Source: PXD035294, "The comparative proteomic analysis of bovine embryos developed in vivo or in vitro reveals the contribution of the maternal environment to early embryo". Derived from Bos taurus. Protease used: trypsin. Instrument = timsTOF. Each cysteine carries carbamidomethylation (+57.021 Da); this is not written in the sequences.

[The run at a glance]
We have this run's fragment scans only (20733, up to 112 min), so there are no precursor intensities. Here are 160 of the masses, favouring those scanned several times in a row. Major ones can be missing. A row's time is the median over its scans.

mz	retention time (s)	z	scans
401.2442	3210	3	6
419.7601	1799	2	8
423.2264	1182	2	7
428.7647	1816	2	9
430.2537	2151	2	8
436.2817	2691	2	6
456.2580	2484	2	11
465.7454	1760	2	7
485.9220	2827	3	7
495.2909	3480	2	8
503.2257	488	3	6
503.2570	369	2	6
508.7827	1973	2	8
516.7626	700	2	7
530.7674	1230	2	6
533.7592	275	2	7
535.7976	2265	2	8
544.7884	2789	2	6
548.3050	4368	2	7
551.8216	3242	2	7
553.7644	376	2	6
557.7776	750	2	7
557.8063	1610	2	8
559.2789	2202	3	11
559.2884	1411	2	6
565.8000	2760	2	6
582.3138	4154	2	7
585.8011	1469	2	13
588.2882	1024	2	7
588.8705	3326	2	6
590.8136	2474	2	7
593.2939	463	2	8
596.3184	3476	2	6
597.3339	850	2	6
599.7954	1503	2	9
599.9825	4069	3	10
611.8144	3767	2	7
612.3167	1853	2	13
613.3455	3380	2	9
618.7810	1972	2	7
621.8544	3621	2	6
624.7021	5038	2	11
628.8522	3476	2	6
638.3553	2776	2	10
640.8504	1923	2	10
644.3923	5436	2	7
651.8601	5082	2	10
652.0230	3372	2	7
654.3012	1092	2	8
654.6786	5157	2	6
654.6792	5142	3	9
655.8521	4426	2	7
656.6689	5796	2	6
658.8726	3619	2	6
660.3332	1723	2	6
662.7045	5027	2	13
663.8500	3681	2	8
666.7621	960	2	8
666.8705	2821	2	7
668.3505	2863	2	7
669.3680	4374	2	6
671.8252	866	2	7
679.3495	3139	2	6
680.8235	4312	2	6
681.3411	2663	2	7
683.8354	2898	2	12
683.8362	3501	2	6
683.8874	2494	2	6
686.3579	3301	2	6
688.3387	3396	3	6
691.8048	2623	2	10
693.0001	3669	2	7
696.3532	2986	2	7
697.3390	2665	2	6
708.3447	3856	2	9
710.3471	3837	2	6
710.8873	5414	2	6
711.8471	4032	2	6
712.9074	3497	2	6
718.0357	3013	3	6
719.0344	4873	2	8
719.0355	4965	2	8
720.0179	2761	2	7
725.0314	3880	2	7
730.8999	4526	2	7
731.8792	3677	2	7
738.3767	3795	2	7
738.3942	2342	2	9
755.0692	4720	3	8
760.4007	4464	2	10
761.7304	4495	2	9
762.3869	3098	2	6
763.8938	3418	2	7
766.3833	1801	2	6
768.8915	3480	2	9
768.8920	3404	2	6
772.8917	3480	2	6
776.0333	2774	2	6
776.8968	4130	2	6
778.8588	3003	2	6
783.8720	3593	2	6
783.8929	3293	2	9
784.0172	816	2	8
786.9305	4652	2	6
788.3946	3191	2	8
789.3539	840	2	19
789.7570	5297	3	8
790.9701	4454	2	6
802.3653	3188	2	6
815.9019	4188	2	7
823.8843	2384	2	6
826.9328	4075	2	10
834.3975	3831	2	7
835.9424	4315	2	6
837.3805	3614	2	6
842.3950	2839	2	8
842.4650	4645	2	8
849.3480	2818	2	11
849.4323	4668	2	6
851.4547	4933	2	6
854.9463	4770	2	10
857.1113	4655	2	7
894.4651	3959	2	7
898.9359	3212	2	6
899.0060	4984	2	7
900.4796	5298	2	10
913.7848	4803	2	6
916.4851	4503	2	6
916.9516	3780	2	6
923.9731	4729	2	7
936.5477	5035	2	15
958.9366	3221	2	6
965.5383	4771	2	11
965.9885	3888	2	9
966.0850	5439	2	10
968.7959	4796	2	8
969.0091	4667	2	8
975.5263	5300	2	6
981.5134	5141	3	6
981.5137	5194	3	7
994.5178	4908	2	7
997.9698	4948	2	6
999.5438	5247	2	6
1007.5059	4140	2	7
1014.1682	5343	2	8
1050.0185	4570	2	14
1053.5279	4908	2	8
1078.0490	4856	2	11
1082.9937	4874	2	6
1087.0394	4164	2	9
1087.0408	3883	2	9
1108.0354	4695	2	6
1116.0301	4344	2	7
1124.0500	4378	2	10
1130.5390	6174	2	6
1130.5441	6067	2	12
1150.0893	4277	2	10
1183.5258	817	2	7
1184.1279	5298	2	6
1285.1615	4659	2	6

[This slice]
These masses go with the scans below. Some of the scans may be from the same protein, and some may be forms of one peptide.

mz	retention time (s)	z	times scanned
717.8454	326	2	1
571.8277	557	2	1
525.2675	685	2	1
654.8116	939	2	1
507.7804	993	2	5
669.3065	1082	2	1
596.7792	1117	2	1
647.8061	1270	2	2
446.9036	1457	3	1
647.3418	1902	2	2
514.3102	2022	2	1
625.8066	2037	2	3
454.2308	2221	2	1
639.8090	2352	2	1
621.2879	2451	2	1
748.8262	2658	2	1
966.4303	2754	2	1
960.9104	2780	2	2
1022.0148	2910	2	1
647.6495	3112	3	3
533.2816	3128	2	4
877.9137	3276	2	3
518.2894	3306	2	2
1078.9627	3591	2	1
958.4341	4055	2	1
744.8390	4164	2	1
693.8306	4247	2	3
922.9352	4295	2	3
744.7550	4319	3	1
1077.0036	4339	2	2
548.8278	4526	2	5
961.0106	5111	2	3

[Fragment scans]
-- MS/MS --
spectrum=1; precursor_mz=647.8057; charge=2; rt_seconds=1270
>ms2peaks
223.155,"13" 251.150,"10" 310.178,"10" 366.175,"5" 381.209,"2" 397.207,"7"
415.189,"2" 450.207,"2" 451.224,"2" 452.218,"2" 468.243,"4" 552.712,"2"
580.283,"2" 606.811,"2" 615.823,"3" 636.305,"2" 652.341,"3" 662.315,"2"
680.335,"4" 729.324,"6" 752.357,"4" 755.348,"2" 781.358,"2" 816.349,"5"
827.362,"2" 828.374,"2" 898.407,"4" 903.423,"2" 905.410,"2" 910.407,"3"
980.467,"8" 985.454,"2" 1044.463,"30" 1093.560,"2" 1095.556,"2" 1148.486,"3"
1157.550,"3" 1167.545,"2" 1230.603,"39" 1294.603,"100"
Match: HLDLSNM[Oxidation]ASYK, probability 0.99
Ions assigned: 223.155 a2, 251.150 b2, 310.178 y2, 366.175 b3, 397.207 y3, 451.224 y4-NH3, 468.243 y4, 652.341 a6, 662.315 b6-H2O, 680.335 b6, 729.324 y6, 752.357 y7-CH4SO, 816.349 y7, 827.362 b7, 898.407 b8, 980.467 y9-CH4SO, 1044.463 y9, 1148.486 b10, 1157.550 y10, 1294.603 p

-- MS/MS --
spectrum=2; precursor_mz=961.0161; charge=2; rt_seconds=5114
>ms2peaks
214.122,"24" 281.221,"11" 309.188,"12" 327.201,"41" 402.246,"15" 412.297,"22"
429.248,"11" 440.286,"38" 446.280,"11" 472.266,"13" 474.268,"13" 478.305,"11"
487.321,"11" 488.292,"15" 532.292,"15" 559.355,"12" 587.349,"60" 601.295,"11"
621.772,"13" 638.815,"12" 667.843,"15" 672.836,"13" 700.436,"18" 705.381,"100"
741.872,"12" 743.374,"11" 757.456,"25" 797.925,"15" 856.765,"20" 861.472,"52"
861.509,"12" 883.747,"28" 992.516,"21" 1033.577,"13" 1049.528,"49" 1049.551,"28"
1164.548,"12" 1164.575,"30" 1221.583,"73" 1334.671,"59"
Match: NVILFLGDGMGVSTVTAAR, probability 0.99
Ions assigned: 214.122 b2, 309.188 b3-H2O, 327.201 b3, 440.286 b4, 559.355 a5, 587.349 b5, 667.843 y14++, 700.436 b6, 705.381 y7, 757.456 b7, 797.925 y16++, 861.472 y9, 992.516 y10, 1049.551 y11, 1164.575 y12, 1221.583 y13, 1334.671 y14

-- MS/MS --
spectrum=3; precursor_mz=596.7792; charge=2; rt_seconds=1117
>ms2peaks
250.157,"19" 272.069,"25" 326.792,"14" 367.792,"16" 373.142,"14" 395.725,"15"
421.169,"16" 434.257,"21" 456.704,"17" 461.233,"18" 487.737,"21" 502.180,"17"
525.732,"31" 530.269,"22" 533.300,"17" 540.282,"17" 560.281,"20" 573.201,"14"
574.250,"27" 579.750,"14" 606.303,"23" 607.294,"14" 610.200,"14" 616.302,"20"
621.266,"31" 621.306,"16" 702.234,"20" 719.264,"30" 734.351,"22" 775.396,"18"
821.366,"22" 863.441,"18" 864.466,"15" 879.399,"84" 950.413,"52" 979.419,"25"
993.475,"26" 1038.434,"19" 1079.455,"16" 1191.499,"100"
Match: LEESLCANEK, probability 0.99
Ions assigned: 461.233 y4, 621.266 y5, 734.351 y6, 821.366 y7, 950.413 y8, 1079.455 y9

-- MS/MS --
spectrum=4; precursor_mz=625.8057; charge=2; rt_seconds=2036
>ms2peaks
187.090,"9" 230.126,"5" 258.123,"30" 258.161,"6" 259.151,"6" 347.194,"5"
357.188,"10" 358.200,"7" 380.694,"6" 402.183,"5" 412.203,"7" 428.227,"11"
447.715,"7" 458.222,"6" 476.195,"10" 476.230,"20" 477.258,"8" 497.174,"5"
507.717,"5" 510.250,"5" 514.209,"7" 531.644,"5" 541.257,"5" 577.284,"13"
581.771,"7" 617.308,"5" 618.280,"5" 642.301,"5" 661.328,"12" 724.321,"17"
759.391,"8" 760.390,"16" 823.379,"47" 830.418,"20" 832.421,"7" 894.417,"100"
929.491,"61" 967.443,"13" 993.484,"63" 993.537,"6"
Match: AWVAVM[Oxidation]TEAEK, probability 0.99
Ions assigned: 230.126 a2, 258.123 b2, 347.194 y3, 357.188 b3, 412.203 y7++, 428.227 b4, 447.715 y8++, 458.222 y4-H2O, 476.230 y4, 577.284 y5, 581.771 y10-NH3++, 724.321 y6, 759.391 y7-CH4SO, 823.379 y7, 830.418 y8-CH4SO, 894.417 y8, 929.491 y9-CH4SO, 993.484 y9

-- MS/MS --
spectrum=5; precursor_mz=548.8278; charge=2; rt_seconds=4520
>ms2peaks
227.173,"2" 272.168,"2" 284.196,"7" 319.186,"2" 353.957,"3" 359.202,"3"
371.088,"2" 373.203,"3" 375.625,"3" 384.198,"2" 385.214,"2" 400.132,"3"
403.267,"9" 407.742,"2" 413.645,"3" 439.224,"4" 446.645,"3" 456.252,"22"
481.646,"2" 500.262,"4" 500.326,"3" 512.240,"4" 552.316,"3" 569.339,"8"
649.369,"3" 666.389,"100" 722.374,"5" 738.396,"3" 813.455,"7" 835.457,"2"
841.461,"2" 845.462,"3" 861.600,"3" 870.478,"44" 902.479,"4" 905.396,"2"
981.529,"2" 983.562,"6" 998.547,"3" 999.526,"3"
Match: LLGFPLPSPR, probability 0.99
Ions assigned: 227.173 b2, 272.168 y2, 284.196 b3, 359.202 y3, 439.224 y4-NH3, 456.252 y4, 552.316 y5-NH3, 569.339 y5, 649.369 y6-NH3, 666.389 y6, 813.455 y7, 870.478 y8, 983.562 y9

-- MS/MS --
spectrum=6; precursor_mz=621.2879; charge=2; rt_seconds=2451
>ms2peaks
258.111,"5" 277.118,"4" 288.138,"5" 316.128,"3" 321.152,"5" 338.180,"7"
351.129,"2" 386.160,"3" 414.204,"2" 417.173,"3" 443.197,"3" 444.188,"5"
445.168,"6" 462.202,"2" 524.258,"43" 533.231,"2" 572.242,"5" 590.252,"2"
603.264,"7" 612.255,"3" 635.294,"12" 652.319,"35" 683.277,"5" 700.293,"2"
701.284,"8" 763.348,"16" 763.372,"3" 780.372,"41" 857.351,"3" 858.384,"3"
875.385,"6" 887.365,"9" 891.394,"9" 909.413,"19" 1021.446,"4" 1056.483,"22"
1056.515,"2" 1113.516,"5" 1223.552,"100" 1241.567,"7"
Match: QGFEQQWYR, probability 0.99
Ions assigned: 277.118 internal FE, 316.128 b3-NH3, 321.152 y2-NH3, 338.180 y2, 443.197 internal QQW, 444.188 b4-H2O, 445.168 b4-NH3, 524.258 y3, 533.231 internal FEQQ, 572.242 b5-H2O, 590.252 b5, 635.294 y4-NH3, 652.319 y4, 701.284 b6-NH3, 763.348 y5-NH3, 780.372 y5, 887.365 b7-NH3, 909.413 y6, 1056.483 y7, 1241.567 p

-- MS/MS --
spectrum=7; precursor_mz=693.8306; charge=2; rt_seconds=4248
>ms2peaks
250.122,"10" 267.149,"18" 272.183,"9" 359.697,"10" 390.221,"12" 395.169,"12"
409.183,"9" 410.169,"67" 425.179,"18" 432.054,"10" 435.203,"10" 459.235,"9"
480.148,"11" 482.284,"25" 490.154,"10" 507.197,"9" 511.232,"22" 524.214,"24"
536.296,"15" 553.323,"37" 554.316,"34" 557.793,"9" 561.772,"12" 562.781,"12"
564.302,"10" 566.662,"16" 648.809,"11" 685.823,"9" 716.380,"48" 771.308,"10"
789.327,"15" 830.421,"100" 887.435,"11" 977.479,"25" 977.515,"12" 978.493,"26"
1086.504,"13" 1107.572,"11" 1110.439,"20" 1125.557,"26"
Match: FDFFNYAGLHR, probability 0.99
Ions assigned: 409.183 internal FFN, 410.169 b3, 425.179 internal FNY, 482.284 y4, 524.214 internal DFFN, 536.296 y5-NH3, 553.323 y5, 562.781 y9++, 716.380 y6, 830.421 y7, 977.479 y8

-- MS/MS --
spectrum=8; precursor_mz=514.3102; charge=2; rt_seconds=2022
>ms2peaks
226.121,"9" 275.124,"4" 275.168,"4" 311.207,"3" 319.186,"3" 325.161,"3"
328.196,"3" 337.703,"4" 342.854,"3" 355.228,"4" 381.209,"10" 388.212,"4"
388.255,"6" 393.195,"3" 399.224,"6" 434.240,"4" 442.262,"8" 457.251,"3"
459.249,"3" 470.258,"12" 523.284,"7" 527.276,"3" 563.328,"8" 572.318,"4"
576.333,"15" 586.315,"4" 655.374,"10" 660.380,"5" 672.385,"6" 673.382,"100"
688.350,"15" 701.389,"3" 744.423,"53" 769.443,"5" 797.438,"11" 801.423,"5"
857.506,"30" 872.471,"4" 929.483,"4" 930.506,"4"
Match: AVIAPSTLAGK, probability 0.99
Ions assigned: 275.168 y3, 328.196 y7-H2O++, 355.228 b4, 388.255 y4, 399.224 internal PSTL, 470.258 internal PSTLA, 527.276 internal PSTLAG, 576.333 y6, 655.374 y7-H2O, 673.382 y7, 744.423 y8, 857.506 y9

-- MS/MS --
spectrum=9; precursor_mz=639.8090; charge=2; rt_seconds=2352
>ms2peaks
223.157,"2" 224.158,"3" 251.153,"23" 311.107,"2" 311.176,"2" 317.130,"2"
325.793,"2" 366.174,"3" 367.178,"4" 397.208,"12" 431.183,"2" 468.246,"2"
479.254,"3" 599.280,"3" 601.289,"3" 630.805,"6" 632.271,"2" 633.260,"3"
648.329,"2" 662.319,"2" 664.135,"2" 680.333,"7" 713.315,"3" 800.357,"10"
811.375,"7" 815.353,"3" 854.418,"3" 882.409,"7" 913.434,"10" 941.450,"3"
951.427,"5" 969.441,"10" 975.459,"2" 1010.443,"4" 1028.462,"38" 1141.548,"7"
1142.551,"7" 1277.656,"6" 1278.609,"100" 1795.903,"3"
Against scan 1, the neutral mass is about 15.99 Da lighter. Shared peaks include scan 1's b2, b3, b6, y3 and y4. Shifted by that mass: that scan's b7 to 811.375, b8 to 882.409, y6 to 713.315, y7 to 800.357, y9 to 1028.462.
Match: HLDLSNMASYK, probability 0.99
Ions assigned: 223.157 a2, 251.153 b2, 366.174 b3, 397.208 y3, 468.246 y4, 479.254 b4, 599.280 y5, 630.805 p-H2O++, 662.319 b6-H2O, 680.333 b6, 713.315 y6, 800.357 y7, 811.375 b7, 854.418 a8, 882.409 b8, 913.434 y8, 941.450 a9, 951.427 b9-H2O, 969.441 b9, 1010.443 y9-H2O, 1028.462 y9, 1141.548 y10, 1142.551 y10 isotope, 1278.609 p

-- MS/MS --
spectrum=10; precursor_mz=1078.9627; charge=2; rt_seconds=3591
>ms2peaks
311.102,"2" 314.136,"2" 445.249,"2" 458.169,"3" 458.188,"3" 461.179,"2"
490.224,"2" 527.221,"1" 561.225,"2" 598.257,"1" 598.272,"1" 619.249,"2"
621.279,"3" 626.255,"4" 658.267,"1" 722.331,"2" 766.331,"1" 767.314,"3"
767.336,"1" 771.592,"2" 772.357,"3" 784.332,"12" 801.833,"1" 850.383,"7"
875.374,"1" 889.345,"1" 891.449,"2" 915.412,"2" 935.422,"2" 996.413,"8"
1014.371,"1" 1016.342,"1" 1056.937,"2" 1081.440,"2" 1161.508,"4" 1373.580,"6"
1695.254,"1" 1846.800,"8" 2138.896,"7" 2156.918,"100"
Match: YM[Oxidation]FPAGTPDPEYPDDNGVR, probability 0.90
Ions assigned: 311.102 b2, 445.249 y4, 458.169 b3, 626.255 b5, 658.267 y6-NH3, 766.331 y14++, 772.357 y7, 784.332 b7, 850.383 y16++, 915.412 y17-NH3++, 935.422 y8, 996.413 b9, 1161.508 y10, 1373.580 y12, 1846.800 y17, 2156.918 p

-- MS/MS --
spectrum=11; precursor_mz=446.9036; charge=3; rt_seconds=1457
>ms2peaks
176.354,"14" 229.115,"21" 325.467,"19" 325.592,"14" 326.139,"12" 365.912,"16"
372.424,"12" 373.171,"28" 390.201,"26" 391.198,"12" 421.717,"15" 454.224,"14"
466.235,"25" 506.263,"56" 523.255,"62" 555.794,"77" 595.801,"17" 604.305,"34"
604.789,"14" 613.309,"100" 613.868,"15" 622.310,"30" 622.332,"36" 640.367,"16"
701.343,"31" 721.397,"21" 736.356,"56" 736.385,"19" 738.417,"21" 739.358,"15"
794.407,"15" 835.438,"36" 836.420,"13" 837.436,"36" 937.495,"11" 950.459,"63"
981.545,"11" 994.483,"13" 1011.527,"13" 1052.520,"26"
Match: LDVGPRPDVNEK, probability 0.99
Ions assigned: 229.115 b2, 373.171 y3-NH3, 390.201 y3, 506.263 y9++, 555.794 y10++, 604.305 y5, 604.789 y11-NH3++, 613.309 y11++, 701.343 y6, 994.483 y9-NH3, 1011.527 y9

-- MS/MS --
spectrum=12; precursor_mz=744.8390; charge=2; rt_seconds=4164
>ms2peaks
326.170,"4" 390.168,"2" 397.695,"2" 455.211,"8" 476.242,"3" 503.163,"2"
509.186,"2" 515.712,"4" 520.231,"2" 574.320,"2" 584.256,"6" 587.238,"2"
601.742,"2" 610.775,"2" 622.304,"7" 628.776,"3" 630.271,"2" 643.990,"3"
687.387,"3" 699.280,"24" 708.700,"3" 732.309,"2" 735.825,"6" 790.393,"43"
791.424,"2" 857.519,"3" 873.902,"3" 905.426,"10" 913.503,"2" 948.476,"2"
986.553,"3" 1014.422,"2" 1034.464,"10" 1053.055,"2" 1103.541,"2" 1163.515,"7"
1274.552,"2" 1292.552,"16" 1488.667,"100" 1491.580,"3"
Match: PVEEEDPAFWNR, probability 0.99
Ions assigned: 326.170 b3, 455.211 b4, 503.163 internal EEED, 584.256 b5, 622.304 y4, 699.280 b6, 735.825 p-H2O++, 790.393 y6, 905.426 y7, 1014.422 b9, 1034.464 y8, 1163.515 y9, 1274.552 y10-H2O, 1292.552 y10, 1488.667 p

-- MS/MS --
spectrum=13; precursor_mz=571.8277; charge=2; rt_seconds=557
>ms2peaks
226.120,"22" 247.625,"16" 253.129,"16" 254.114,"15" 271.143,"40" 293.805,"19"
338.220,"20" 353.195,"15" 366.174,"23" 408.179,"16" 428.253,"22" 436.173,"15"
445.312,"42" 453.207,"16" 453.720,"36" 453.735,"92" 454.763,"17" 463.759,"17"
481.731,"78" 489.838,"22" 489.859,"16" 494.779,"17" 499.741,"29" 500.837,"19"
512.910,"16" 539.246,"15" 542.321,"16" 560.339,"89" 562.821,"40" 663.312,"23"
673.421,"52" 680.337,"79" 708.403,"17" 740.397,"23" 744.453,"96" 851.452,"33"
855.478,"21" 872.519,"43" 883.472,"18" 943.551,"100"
Match: QAAQALDVAKK, probability 0.99
Ions assigned: 253.129 b3-H2O, 254.114 b3-NH3, 271.143 b3, 428.253 y8-NH3++, 445.312 y4, 453.207 b5-NH3, 542.321 y5-H2O, 560.339 y5, 562.821 p-H2O++, 673.421 y6, 680.337 b7-H2O, 744.453 y7, 855.478 y8-NH3, 872.519 y8, 943.551 y9

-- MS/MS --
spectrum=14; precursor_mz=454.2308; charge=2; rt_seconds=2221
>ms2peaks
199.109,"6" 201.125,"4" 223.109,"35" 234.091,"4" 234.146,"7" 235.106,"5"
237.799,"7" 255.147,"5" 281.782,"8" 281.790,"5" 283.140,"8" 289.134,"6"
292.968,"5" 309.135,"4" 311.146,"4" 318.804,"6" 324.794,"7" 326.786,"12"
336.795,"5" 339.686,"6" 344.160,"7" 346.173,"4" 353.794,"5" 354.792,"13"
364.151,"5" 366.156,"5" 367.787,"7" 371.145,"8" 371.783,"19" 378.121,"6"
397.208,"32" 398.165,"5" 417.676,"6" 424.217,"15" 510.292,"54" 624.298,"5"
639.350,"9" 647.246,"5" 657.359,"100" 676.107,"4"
Match: SYFLYSK, probability 0.95
Ions assigned: 223.109 a2, 234.146 y2, 397.208 y3, 510.292 y4, 639.350 y5-H2O, 657.359 y5

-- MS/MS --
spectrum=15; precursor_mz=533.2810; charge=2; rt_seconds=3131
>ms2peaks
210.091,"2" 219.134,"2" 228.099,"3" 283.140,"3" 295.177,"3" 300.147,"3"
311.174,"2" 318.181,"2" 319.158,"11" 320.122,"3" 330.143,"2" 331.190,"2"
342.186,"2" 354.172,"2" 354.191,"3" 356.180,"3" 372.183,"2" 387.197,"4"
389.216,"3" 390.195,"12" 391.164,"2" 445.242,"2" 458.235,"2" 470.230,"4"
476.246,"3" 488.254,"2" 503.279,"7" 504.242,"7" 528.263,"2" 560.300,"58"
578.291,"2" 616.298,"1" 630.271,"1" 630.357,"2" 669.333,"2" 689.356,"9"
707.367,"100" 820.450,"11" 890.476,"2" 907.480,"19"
Match: GTSIFGLADGK, probability 0.99
Ions assigned: 228.099 b3-H2O, 318.181 internal IFG, 319.158 y3, 372.183 y4-H2O, 389.216 internal FGLA, 390.195 y4, 445.242 y9-H2O++, 503.279 y5, 560.300 y6, 689.356 y7-H2O, 707.367 y7, 820.450 y8, 907.480 y9

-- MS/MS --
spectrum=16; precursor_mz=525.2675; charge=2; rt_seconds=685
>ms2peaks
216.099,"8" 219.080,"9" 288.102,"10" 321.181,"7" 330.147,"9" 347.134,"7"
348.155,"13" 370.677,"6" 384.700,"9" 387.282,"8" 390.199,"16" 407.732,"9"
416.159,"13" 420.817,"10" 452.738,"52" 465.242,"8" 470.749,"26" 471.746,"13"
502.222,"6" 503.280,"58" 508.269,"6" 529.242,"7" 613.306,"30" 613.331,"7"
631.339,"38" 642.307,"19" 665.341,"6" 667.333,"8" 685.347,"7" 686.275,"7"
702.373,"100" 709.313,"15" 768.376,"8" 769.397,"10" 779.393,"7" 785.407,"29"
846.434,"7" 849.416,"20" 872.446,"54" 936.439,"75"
Match: ISM[Oxidation]AQLNEK, probability 0.99
Ions assigned: 219.080 internal M[Oxidation]A, 330.147 b3-H2O, 347.134 internal M[Oxidation]AQ, 348.155 b3, 390.199 y3, 503.280 y4, 529.242 b5-H2O, 613.331 y5-H2O, 631.339 y5, 685.347 y6-NH3, 702.373 y6, 785.407 y7-CH4SO, 849.416 y7, 872.446 y8-CH4SO, 936.439 y8

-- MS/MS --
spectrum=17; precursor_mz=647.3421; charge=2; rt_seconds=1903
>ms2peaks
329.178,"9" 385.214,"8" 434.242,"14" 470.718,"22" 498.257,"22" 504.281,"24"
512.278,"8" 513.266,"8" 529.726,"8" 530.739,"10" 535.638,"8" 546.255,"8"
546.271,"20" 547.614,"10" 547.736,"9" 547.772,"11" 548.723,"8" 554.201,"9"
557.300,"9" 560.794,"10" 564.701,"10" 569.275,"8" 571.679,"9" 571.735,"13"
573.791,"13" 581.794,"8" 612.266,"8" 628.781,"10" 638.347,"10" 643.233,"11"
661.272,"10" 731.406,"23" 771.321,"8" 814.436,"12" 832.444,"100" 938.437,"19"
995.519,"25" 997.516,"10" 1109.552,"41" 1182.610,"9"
Match: LANYTNLTQGAK, probability 0.90
Ions assigned: 498.257 y9++, 504.281 y5, 546.255 b5-NH3, 546.271 y10-H2O++, 581.794 y11-H2O++, 638.347 p-H2O++, 731.406 y7, 814.436 y8-H2O, 832.444 y8, 995.519 y9, 1109.552 y10

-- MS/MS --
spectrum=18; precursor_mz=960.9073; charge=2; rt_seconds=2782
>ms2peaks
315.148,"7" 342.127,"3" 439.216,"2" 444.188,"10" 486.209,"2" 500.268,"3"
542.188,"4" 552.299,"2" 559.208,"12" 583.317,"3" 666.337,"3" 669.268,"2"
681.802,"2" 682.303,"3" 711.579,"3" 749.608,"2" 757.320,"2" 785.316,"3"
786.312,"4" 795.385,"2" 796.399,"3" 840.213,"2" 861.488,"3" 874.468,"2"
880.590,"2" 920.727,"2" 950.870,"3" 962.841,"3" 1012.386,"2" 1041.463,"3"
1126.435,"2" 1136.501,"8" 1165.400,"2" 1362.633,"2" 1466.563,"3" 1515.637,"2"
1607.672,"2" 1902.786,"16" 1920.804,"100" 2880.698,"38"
Match: WQEDPEPEDENLYEK, probability 0.99
Ions assigned: 315.148 b2, 342.127 internal EDP, 439.216 y3, 444.188 b3, 542.188 b4-NH3, 552.299 y4, 559.208 b4, 666.337 y5, 681.802 y11++, 682.303 y11++ isotope, 785.316 b6, 795.385 y6, 1126.435 b9, 1136.501 y9, 1362.633 y11, 1920.804 p

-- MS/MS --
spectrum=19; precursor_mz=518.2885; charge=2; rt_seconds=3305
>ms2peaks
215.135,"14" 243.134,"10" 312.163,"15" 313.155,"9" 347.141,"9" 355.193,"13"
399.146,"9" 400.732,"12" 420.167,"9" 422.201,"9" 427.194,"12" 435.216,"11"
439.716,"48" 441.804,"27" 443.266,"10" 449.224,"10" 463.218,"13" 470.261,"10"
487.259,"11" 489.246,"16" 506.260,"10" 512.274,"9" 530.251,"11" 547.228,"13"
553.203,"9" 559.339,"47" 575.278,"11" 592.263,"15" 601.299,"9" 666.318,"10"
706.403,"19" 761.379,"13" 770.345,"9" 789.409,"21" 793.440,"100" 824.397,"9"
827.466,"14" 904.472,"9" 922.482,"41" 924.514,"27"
Match: IESFVEALK, probability 0.99
Ions assigned: 215.135 a2, 243.134 b2, 463.218 internal ESFV, 559.339 y5, 706.403 y6, 793.440 y7, 904.472 y8-H2O, 922.482 y8

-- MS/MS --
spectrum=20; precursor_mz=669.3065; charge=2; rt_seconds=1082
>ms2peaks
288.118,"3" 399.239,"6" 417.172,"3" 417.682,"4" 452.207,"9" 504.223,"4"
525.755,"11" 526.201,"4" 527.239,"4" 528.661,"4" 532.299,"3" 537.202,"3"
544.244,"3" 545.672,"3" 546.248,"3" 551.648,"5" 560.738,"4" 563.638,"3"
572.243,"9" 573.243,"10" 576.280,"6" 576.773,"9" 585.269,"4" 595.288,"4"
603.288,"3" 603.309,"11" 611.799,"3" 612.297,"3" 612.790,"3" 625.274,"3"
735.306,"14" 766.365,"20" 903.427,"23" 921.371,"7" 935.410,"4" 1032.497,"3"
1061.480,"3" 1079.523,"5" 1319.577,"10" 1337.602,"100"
Match: DATFHYGEQAAK, probability 0.99
Ions assigned: 288.118 b3, 417.172 b4-H2O, 525.755 y9++, 560.738 b10++, 572.243 b5, 576.280 y10++, 603.288 y11-NH3++, 603.309 y6, 611.799 y11++, 612.297 y11++ isotope, 735.306 b6, 766.365 y7, 903.427 y8, 921.371 b8, 1032.497 y9-H2O, 1337.602 p

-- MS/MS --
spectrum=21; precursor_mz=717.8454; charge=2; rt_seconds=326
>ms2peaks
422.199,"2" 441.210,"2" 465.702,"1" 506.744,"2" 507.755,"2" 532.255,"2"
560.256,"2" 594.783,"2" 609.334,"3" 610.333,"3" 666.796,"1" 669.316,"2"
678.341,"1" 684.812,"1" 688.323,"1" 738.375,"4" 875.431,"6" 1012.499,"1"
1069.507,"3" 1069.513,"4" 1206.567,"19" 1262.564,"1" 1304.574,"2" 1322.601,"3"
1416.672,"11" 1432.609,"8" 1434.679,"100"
Match: IDHGHHESIAYR, probability 0.99
Ions assigned: 506.744 y8++, 560.256 b5, 594.783 y10-H2O++, 609.334 y5, 738.375 y6, 875.431 y7, 1012.499 y8, 1069.513 y9, 1206.567 y10, 1304.574 y11-NH3, 1434.679 p

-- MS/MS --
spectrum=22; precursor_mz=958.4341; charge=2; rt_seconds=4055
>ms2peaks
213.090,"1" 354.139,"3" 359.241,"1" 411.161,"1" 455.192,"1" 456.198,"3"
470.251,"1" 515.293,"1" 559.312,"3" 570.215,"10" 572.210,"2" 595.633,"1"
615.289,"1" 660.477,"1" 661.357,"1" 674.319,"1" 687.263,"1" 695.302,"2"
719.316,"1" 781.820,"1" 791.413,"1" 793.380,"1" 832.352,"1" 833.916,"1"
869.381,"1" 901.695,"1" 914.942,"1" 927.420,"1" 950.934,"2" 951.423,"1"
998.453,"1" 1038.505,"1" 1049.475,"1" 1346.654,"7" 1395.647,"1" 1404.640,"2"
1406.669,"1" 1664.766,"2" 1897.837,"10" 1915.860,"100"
Match: DHTTDPSLEEMTEAALR, probability 0.90
Ions assigned: 354.139 b3, 359.241 y3, 455.192 b4, 559.312 y5, 570.215 b5, 791.413 y7, 1049.475 y9, 1346.654 y12, 1915.860 p

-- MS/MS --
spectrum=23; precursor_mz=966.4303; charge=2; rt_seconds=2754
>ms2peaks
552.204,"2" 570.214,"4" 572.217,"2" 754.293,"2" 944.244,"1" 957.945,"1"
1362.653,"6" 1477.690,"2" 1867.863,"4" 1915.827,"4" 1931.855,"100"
Match: DHTTDPSLEEM[Oxidation]TEAALR, probability 0.60
Ions assigned: 552.204 b5-H2O, 570.214 b5, 754.293 b7, 1362.653 y12, 1477.690 y13, 1931.855 p

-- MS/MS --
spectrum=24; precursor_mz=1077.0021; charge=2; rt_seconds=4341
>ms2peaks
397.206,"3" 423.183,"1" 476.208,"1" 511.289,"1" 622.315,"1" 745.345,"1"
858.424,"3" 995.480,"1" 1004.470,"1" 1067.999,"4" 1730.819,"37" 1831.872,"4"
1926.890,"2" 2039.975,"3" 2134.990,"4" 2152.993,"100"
Match: YGTTPPQLDADSSYFLYSK, probability 0.90
Ions assigned: 397.206 y3, 423.183 b4, 622.315 internal PPQLDA, 745.345 b7, 858.424 b8, 995.480 y18++, 1067.999 p-H2O++, 1730.819 y15, 1831.872 y16, 2152.993 p

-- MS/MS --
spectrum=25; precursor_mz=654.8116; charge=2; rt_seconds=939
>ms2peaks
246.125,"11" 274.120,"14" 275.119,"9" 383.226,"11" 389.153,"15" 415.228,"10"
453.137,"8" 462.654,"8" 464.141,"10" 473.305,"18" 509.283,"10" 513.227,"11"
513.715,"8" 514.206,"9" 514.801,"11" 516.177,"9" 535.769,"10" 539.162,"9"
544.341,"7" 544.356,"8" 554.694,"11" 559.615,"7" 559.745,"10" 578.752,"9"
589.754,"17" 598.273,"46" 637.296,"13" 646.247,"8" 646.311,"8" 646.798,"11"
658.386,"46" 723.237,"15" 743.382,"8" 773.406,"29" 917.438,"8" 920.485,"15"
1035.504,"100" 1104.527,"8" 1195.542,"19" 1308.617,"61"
Match: ICDFDNATKPK, probability 0.99
Ions assigned: 246.125 a2, 274.120 b2, 389.153 b3, 415.228 internal NATK, 473.305 y4, 544.341 y5, 589.754 y10-NH3++, 598.273 y10++, 646.311 p-NH3++, 658.386 y6, 773.406 y7, 920.485 y8, 1035.504 y9, 1195.542 y10, 1308.617 p

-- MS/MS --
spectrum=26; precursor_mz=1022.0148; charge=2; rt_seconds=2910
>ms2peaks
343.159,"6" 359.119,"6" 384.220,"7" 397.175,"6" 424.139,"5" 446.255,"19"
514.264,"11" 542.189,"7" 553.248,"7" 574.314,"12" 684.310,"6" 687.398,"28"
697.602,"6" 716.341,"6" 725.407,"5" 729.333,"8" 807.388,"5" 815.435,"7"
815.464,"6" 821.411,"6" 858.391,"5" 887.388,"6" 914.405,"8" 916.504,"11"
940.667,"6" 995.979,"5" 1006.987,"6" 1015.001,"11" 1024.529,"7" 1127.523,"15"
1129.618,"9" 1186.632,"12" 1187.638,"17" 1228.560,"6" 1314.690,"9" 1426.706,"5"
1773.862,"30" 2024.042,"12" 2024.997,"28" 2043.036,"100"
Match: AVVNEDTQGNVTQLQAEVK, probability 0.99
Ions assigned: 343.159 internal VNE, 359.119 internal NED, 384.220 b4, 446.255 y4, 574.314 y5, 687.398 y6, 729.333 b7, 815.464 y7, 821.411 y15-H2O++, 914.405 b9, 916.504 y8, 1127.523 b11, 1129.618 y10, 1186.632 y11, 1187.638 y11 isotope, 1228.560 b12, 1314.690 y12, 1773.862 y16

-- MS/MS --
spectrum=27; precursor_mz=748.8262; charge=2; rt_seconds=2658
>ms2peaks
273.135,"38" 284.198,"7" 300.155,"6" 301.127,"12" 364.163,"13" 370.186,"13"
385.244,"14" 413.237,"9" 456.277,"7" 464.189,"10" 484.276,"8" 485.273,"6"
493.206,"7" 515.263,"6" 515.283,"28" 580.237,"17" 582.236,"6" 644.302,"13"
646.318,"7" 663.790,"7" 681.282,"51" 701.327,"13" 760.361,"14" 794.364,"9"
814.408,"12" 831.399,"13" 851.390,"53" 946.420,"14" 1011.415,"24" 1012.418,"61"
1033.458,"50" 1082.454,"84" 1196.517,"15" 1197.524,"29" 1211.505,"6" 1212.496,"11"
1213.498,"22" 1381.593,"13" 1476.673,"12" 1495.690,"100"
Match: NWYSDANMPAEAK, probability 0.99
Ions assigned: 273.135 a2, 301.127 b2, 464.189 b3, 515.283 y5, 646.318 y6, 760.361 y7, 831.399 y8, 946.420 y9, 1033.458 y10, 1196.517 y11
Probable second peptide in the scan: LGLEACGLTSEGCK (2+), giving 364.163 y3, 413.237 b4, 484.276 b5, 493.206 y4, 580.237 y5, 644.302 b6, 681.282 y6, 701.327 b7, 794.364 y7, 814.408 b8, 851.390 y8, 1011.415 y9, 1082.454 y10, 1381.593 y13

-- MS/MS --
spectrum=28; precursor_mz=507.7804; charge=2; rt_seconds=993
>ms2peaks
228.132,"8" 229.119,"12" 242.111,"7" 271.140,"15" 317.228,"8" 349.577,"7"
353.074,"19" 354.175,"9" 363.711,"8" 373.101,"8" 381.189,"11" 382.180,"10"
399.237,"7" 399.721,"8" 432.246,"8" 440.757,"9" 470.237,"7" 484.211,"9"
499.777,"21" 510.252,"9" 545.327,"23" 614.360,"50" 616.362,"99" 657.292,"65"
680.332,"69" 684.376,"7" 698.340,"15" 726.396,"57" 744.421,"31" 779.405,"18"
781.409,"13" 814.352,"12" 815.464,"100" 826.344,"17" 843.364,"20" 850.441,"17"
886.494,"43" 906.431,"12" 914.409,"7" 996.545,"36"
Relative to scan 13, the neutral mass is about 128.09 Da lighter. The peaks in common include that scan's b3. Shifted by that mass: that scan's y5 to 432.246 (y4 here), y6 to 545.327 (y5 here), y7 to 616.362 (y6 here), y8 to 744.421 (y7 here), y9 to 815.464 (y8 here).
Match: QAAQALDVAK, probability 0.99
Ions assigned: 229.119 internal LD, 271.140 b3, 363.711 y7-H2O++, 381.189 b4-H2O, 399.237 y8-H2O++, 399.721 y8-NH3++, 432.246 y4, 470.237 b5, 545.327 y5, 616.362 y6, 680.332 b7-H2O, 698.340 b7, 744.421 y7, 779.405 b8-H2O, 815.464 y8, 850.441 b9-H2O, 886.494 y9

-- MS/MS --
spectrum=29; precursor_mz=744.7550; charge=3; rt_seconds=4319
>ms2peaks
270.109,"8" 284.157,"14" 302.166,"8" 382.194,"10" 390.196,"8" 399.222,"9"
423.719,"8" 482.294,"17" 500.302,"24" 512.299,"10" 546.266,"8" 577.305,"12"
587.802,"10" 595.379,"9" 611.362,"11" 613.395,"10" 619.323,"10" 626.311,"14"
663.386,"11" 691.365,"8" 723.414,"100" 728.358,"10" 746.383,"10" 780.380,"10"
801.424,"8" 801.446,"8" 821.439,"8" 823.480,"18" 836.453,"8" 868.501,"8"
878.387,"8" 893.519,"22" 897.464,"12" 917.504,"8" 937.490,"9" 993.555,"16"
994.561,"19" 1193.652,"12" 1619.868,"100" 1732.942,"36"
Match: TTVVVIPDTLQATAVPQTLHK, probability 0.90
Ions assigned: 284.157 b3-H2O, 302.166 b3, 482.294 b5-H2O, 500.302 b5, 577.305 internal PQTLH, 595.379 b6-H2O, 613.395 b6, 626.311 internal PDTLQA, 723.414 y6, 801.446 y15-H2O++, 893.519 y8, 994.561 y9, 1193.652 y11, 1619.868 y15, 1732.942 y16

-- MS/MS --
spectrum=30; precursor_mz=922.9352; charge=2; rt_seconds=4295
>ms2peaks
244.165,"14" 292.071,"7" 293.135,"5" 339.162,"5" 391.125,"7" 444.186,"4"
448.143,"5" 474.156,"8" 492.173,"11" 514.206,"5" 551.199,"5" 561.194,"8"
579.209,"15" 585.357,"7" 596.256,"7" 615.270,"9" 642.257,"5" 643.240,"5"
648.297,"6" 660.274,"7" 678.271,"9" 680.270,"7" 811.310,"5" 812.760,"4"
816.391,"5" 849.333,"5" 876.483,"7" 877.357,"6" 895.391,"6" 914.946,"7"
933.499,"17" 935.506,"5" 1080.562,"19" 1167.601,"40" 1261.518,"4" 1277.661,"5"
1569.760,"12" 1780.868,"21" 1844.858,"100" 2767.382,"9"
Match: M[Oxidation]QDTSVSFGYQLDLPK, probability 0.99
Ions assigned: 244.165 y2, 391.125 b3, 474.156 b4-H2O, 492.173 b4, 561.194 b5-H2O, 579.209 b5, 585.357 y5, 660.274 b6-H2O, 678.271 b6, 876.483 y7, 933.499 y8, 1080.562 y9, 1167.601 y10, 1569.760 y14, 1844.858 p

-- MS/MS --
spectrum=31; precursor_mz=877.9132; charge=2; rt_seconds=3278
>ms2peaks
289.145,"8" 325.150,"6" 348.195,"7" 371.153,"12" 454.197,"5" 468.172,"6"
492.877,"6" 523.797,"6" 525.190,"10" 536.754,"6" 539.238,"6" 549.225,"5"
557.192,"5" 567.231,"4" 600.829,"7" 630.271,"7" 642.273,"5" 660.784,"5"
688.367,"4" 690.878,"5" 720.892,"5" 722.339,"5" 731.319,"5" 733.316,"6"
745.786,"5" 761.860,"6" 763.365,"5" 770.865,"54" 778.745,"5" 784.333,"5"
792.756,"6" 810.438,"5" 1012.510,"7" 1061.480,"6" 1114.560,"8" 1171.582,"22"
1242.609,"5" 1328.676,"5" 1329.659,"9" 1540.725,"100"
Match: DVPDSAGTTTAYLCGVK, probability 0.90
Ions assigned: 371.153 internal PDSA, 642.273 b7, 722.339 y14++, 761.860 y15-H2O++, 770.865 y15++, 1012.510 y9, 1540.725 y15

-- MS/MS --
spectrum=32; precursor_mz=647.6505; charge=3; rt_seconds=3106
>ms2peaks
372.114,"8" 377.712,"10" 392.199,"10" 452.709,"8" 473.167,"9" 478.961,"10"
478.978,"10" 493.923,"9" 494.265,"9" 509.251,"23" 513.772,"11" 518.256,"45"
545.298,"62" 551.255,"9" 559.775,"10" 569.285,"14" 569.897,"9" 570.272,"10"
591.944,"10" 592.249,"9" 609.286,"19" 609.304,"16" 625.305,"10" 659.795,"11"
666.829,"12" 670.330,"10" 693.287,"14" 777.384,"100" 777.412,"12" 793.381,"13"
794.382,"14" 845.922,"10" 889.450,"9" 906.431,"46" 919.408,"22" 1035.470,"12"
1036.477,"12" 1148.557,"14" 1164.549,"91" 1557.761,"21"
Match: DHIKDPSLEEMTEAAVR, probability 0.90
Ions assigned: 494.265 b4, 509.251 b9-H2O++, 518.256 b9++, 545.298 y5, 609.304 b5, 666.829 y12++, 777.384 y7, 793.381 b7, 889.450 b8-NH3, 906.431 y8, 1035.470 y9, 1036.477 y9 isotope, 1148.557 y10, 1164.549 b10, 1557.761 y14-H2O

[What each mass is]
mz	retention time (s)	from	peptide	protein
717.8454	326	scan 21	IDHGHHESIAYR	alkaline phosphatase (E1BJE3)
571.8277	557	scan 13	QAAQALDVAKK	alkaline phosphatase (E1BJE3)
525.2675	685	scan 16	ISM[Oxidation]AQLNEK	DHX9
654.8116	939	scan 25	ICDFDNATKPK	HSD17B4
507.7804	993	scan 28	QAAQALDVAK	alkaline phosphatase (E1BJE3)
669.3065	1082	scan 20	DATFHYGEQAAK	IGSF3
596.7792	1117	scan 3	LEESLCANEK	KIF15
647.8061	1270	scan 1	HLDLSNM[Oxidation]ASYK	PACSIN2
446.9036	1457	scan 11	LDVGPRPDVNEK	a variant or close relative of alkaline phosphatase (E1BJE3)
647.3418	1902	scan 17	LANYTNLTQGAK	SLC12A6
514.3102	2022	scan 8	AVIAPSTLAGK	NDUFB11
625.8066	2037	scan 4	AWVAVM[Oxidation]TEAEK	PACSIN2
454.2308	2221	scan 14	SYFLYSK	Ig-like domain-containing protein (A0A3Q1M3L6)
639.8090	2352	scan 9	HLDLSNMASYK	PACSIN2
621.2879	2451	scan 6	QGFEQQWYR	GUSB
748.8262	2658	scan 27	NWYSDANMPAEAK	alkaline phosphatase (E1BJE3)
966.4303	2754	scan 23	DHTTDPSLEEM[Oxidation]TEAALR (uncertain)	a variant or close relative of alkaline phosphatase (E1BJE3), if the peptide is right
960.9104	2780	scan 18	WQEDPEPEDENLYEK	NDUFB11
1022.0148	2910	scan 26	AVVNEDTQGNVTQLQAEVK	KIF15
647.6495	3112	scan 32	DHIKDPSLEEMTEAAVR	alkaline phosphatase (E1BJE3)
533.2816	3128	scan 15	GTSIFGLADGK	alkaline phosphatase (E1BJE3)
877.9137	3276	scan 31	DVPDSAGTTTAYLCGVK	alkaline phosphatase (E1BJE3)
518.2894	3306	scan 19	IESFVEALK	EIF2B2
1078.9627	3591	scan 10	YM[Oxidation]FPAGTPDPEYPDDNGVR	a variant or close relative of alkaline phosphatase (E1BJE3)
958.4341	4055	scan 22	DHTTDPSLEEMTEAALR	a variant or close relative of alkaline phosphatase (E1BJE3)
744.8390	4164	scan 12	PVEEEDPAFWNR	alkaline phosphatase (E1BJE3)
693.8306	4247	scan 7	FDFFNYAGLHR	GUSB
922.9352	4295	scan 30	M[Oxidation]QDTSVSFGYQLDLPK	TOMM40
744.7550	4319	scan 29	TTVVVIPDTLQATAVPQTLHK	IGSF3
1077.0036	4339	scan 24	YGTTPPQLDADSSYFLYSK	Ig-like domain-containing protein (A0A3Q1M3L6)
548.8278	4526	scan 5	LLGFPLPSPR	OOEP
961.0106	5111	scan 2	NVILFLGDGMGVSTVTAAR	alkaline phosphatase (E1BJE3)

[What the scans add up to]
- Scans 1, 4 and 9: 2 peptides of Protein kinase C and casein kinase substrate in neurons 2 (PACSIN2, Q1RMR9). These scans cover residues 82-92 and 254-264 of its 486 residues.
- Scans 2, 10, 11, 12, 13, 15, 21, 22, 27, 28, 31 and 32: 12 peptides of alkaline phosphatase (LOC516378, E1BJE3) or of its close relatives. Scan 23 may belong here too.
- Scans 3 and 26: 2 peptides of Kinesin-like protein KIF15 (KIF15, A0AAA9T2V7). These scans cover residues 401-419 and 1001-1010 of its 1430 residues.
- Scans 6 and 7: 2 peptides of Beta-glucuronidase (GUSB, A3KMY8). These scans cover residues 58-66 and 206-216 of its 652 residues.
- Scans 8 and 18: 2 peptides of NADH dehydrogenase [ubiquinone] 1 beta subcomplex subunit 11, mitochondrial (NDUFB11, Q8HXG5). These scans cover residues 36-46 and 55-69 of its 154 residues.
- Scans 14 and 24: 2 peptides of Ig-like domain-containing protein (A0A3Q1M3L6). These scans cover residues 299-317 of its 425 residues.
- Scans 20 and 29: 2 peptides of Immunoglobulin superfamily member 3 (IGSF3, A0AAA9SW71). These scans cover residues 137-157 and 873-884 of its 1194 residues.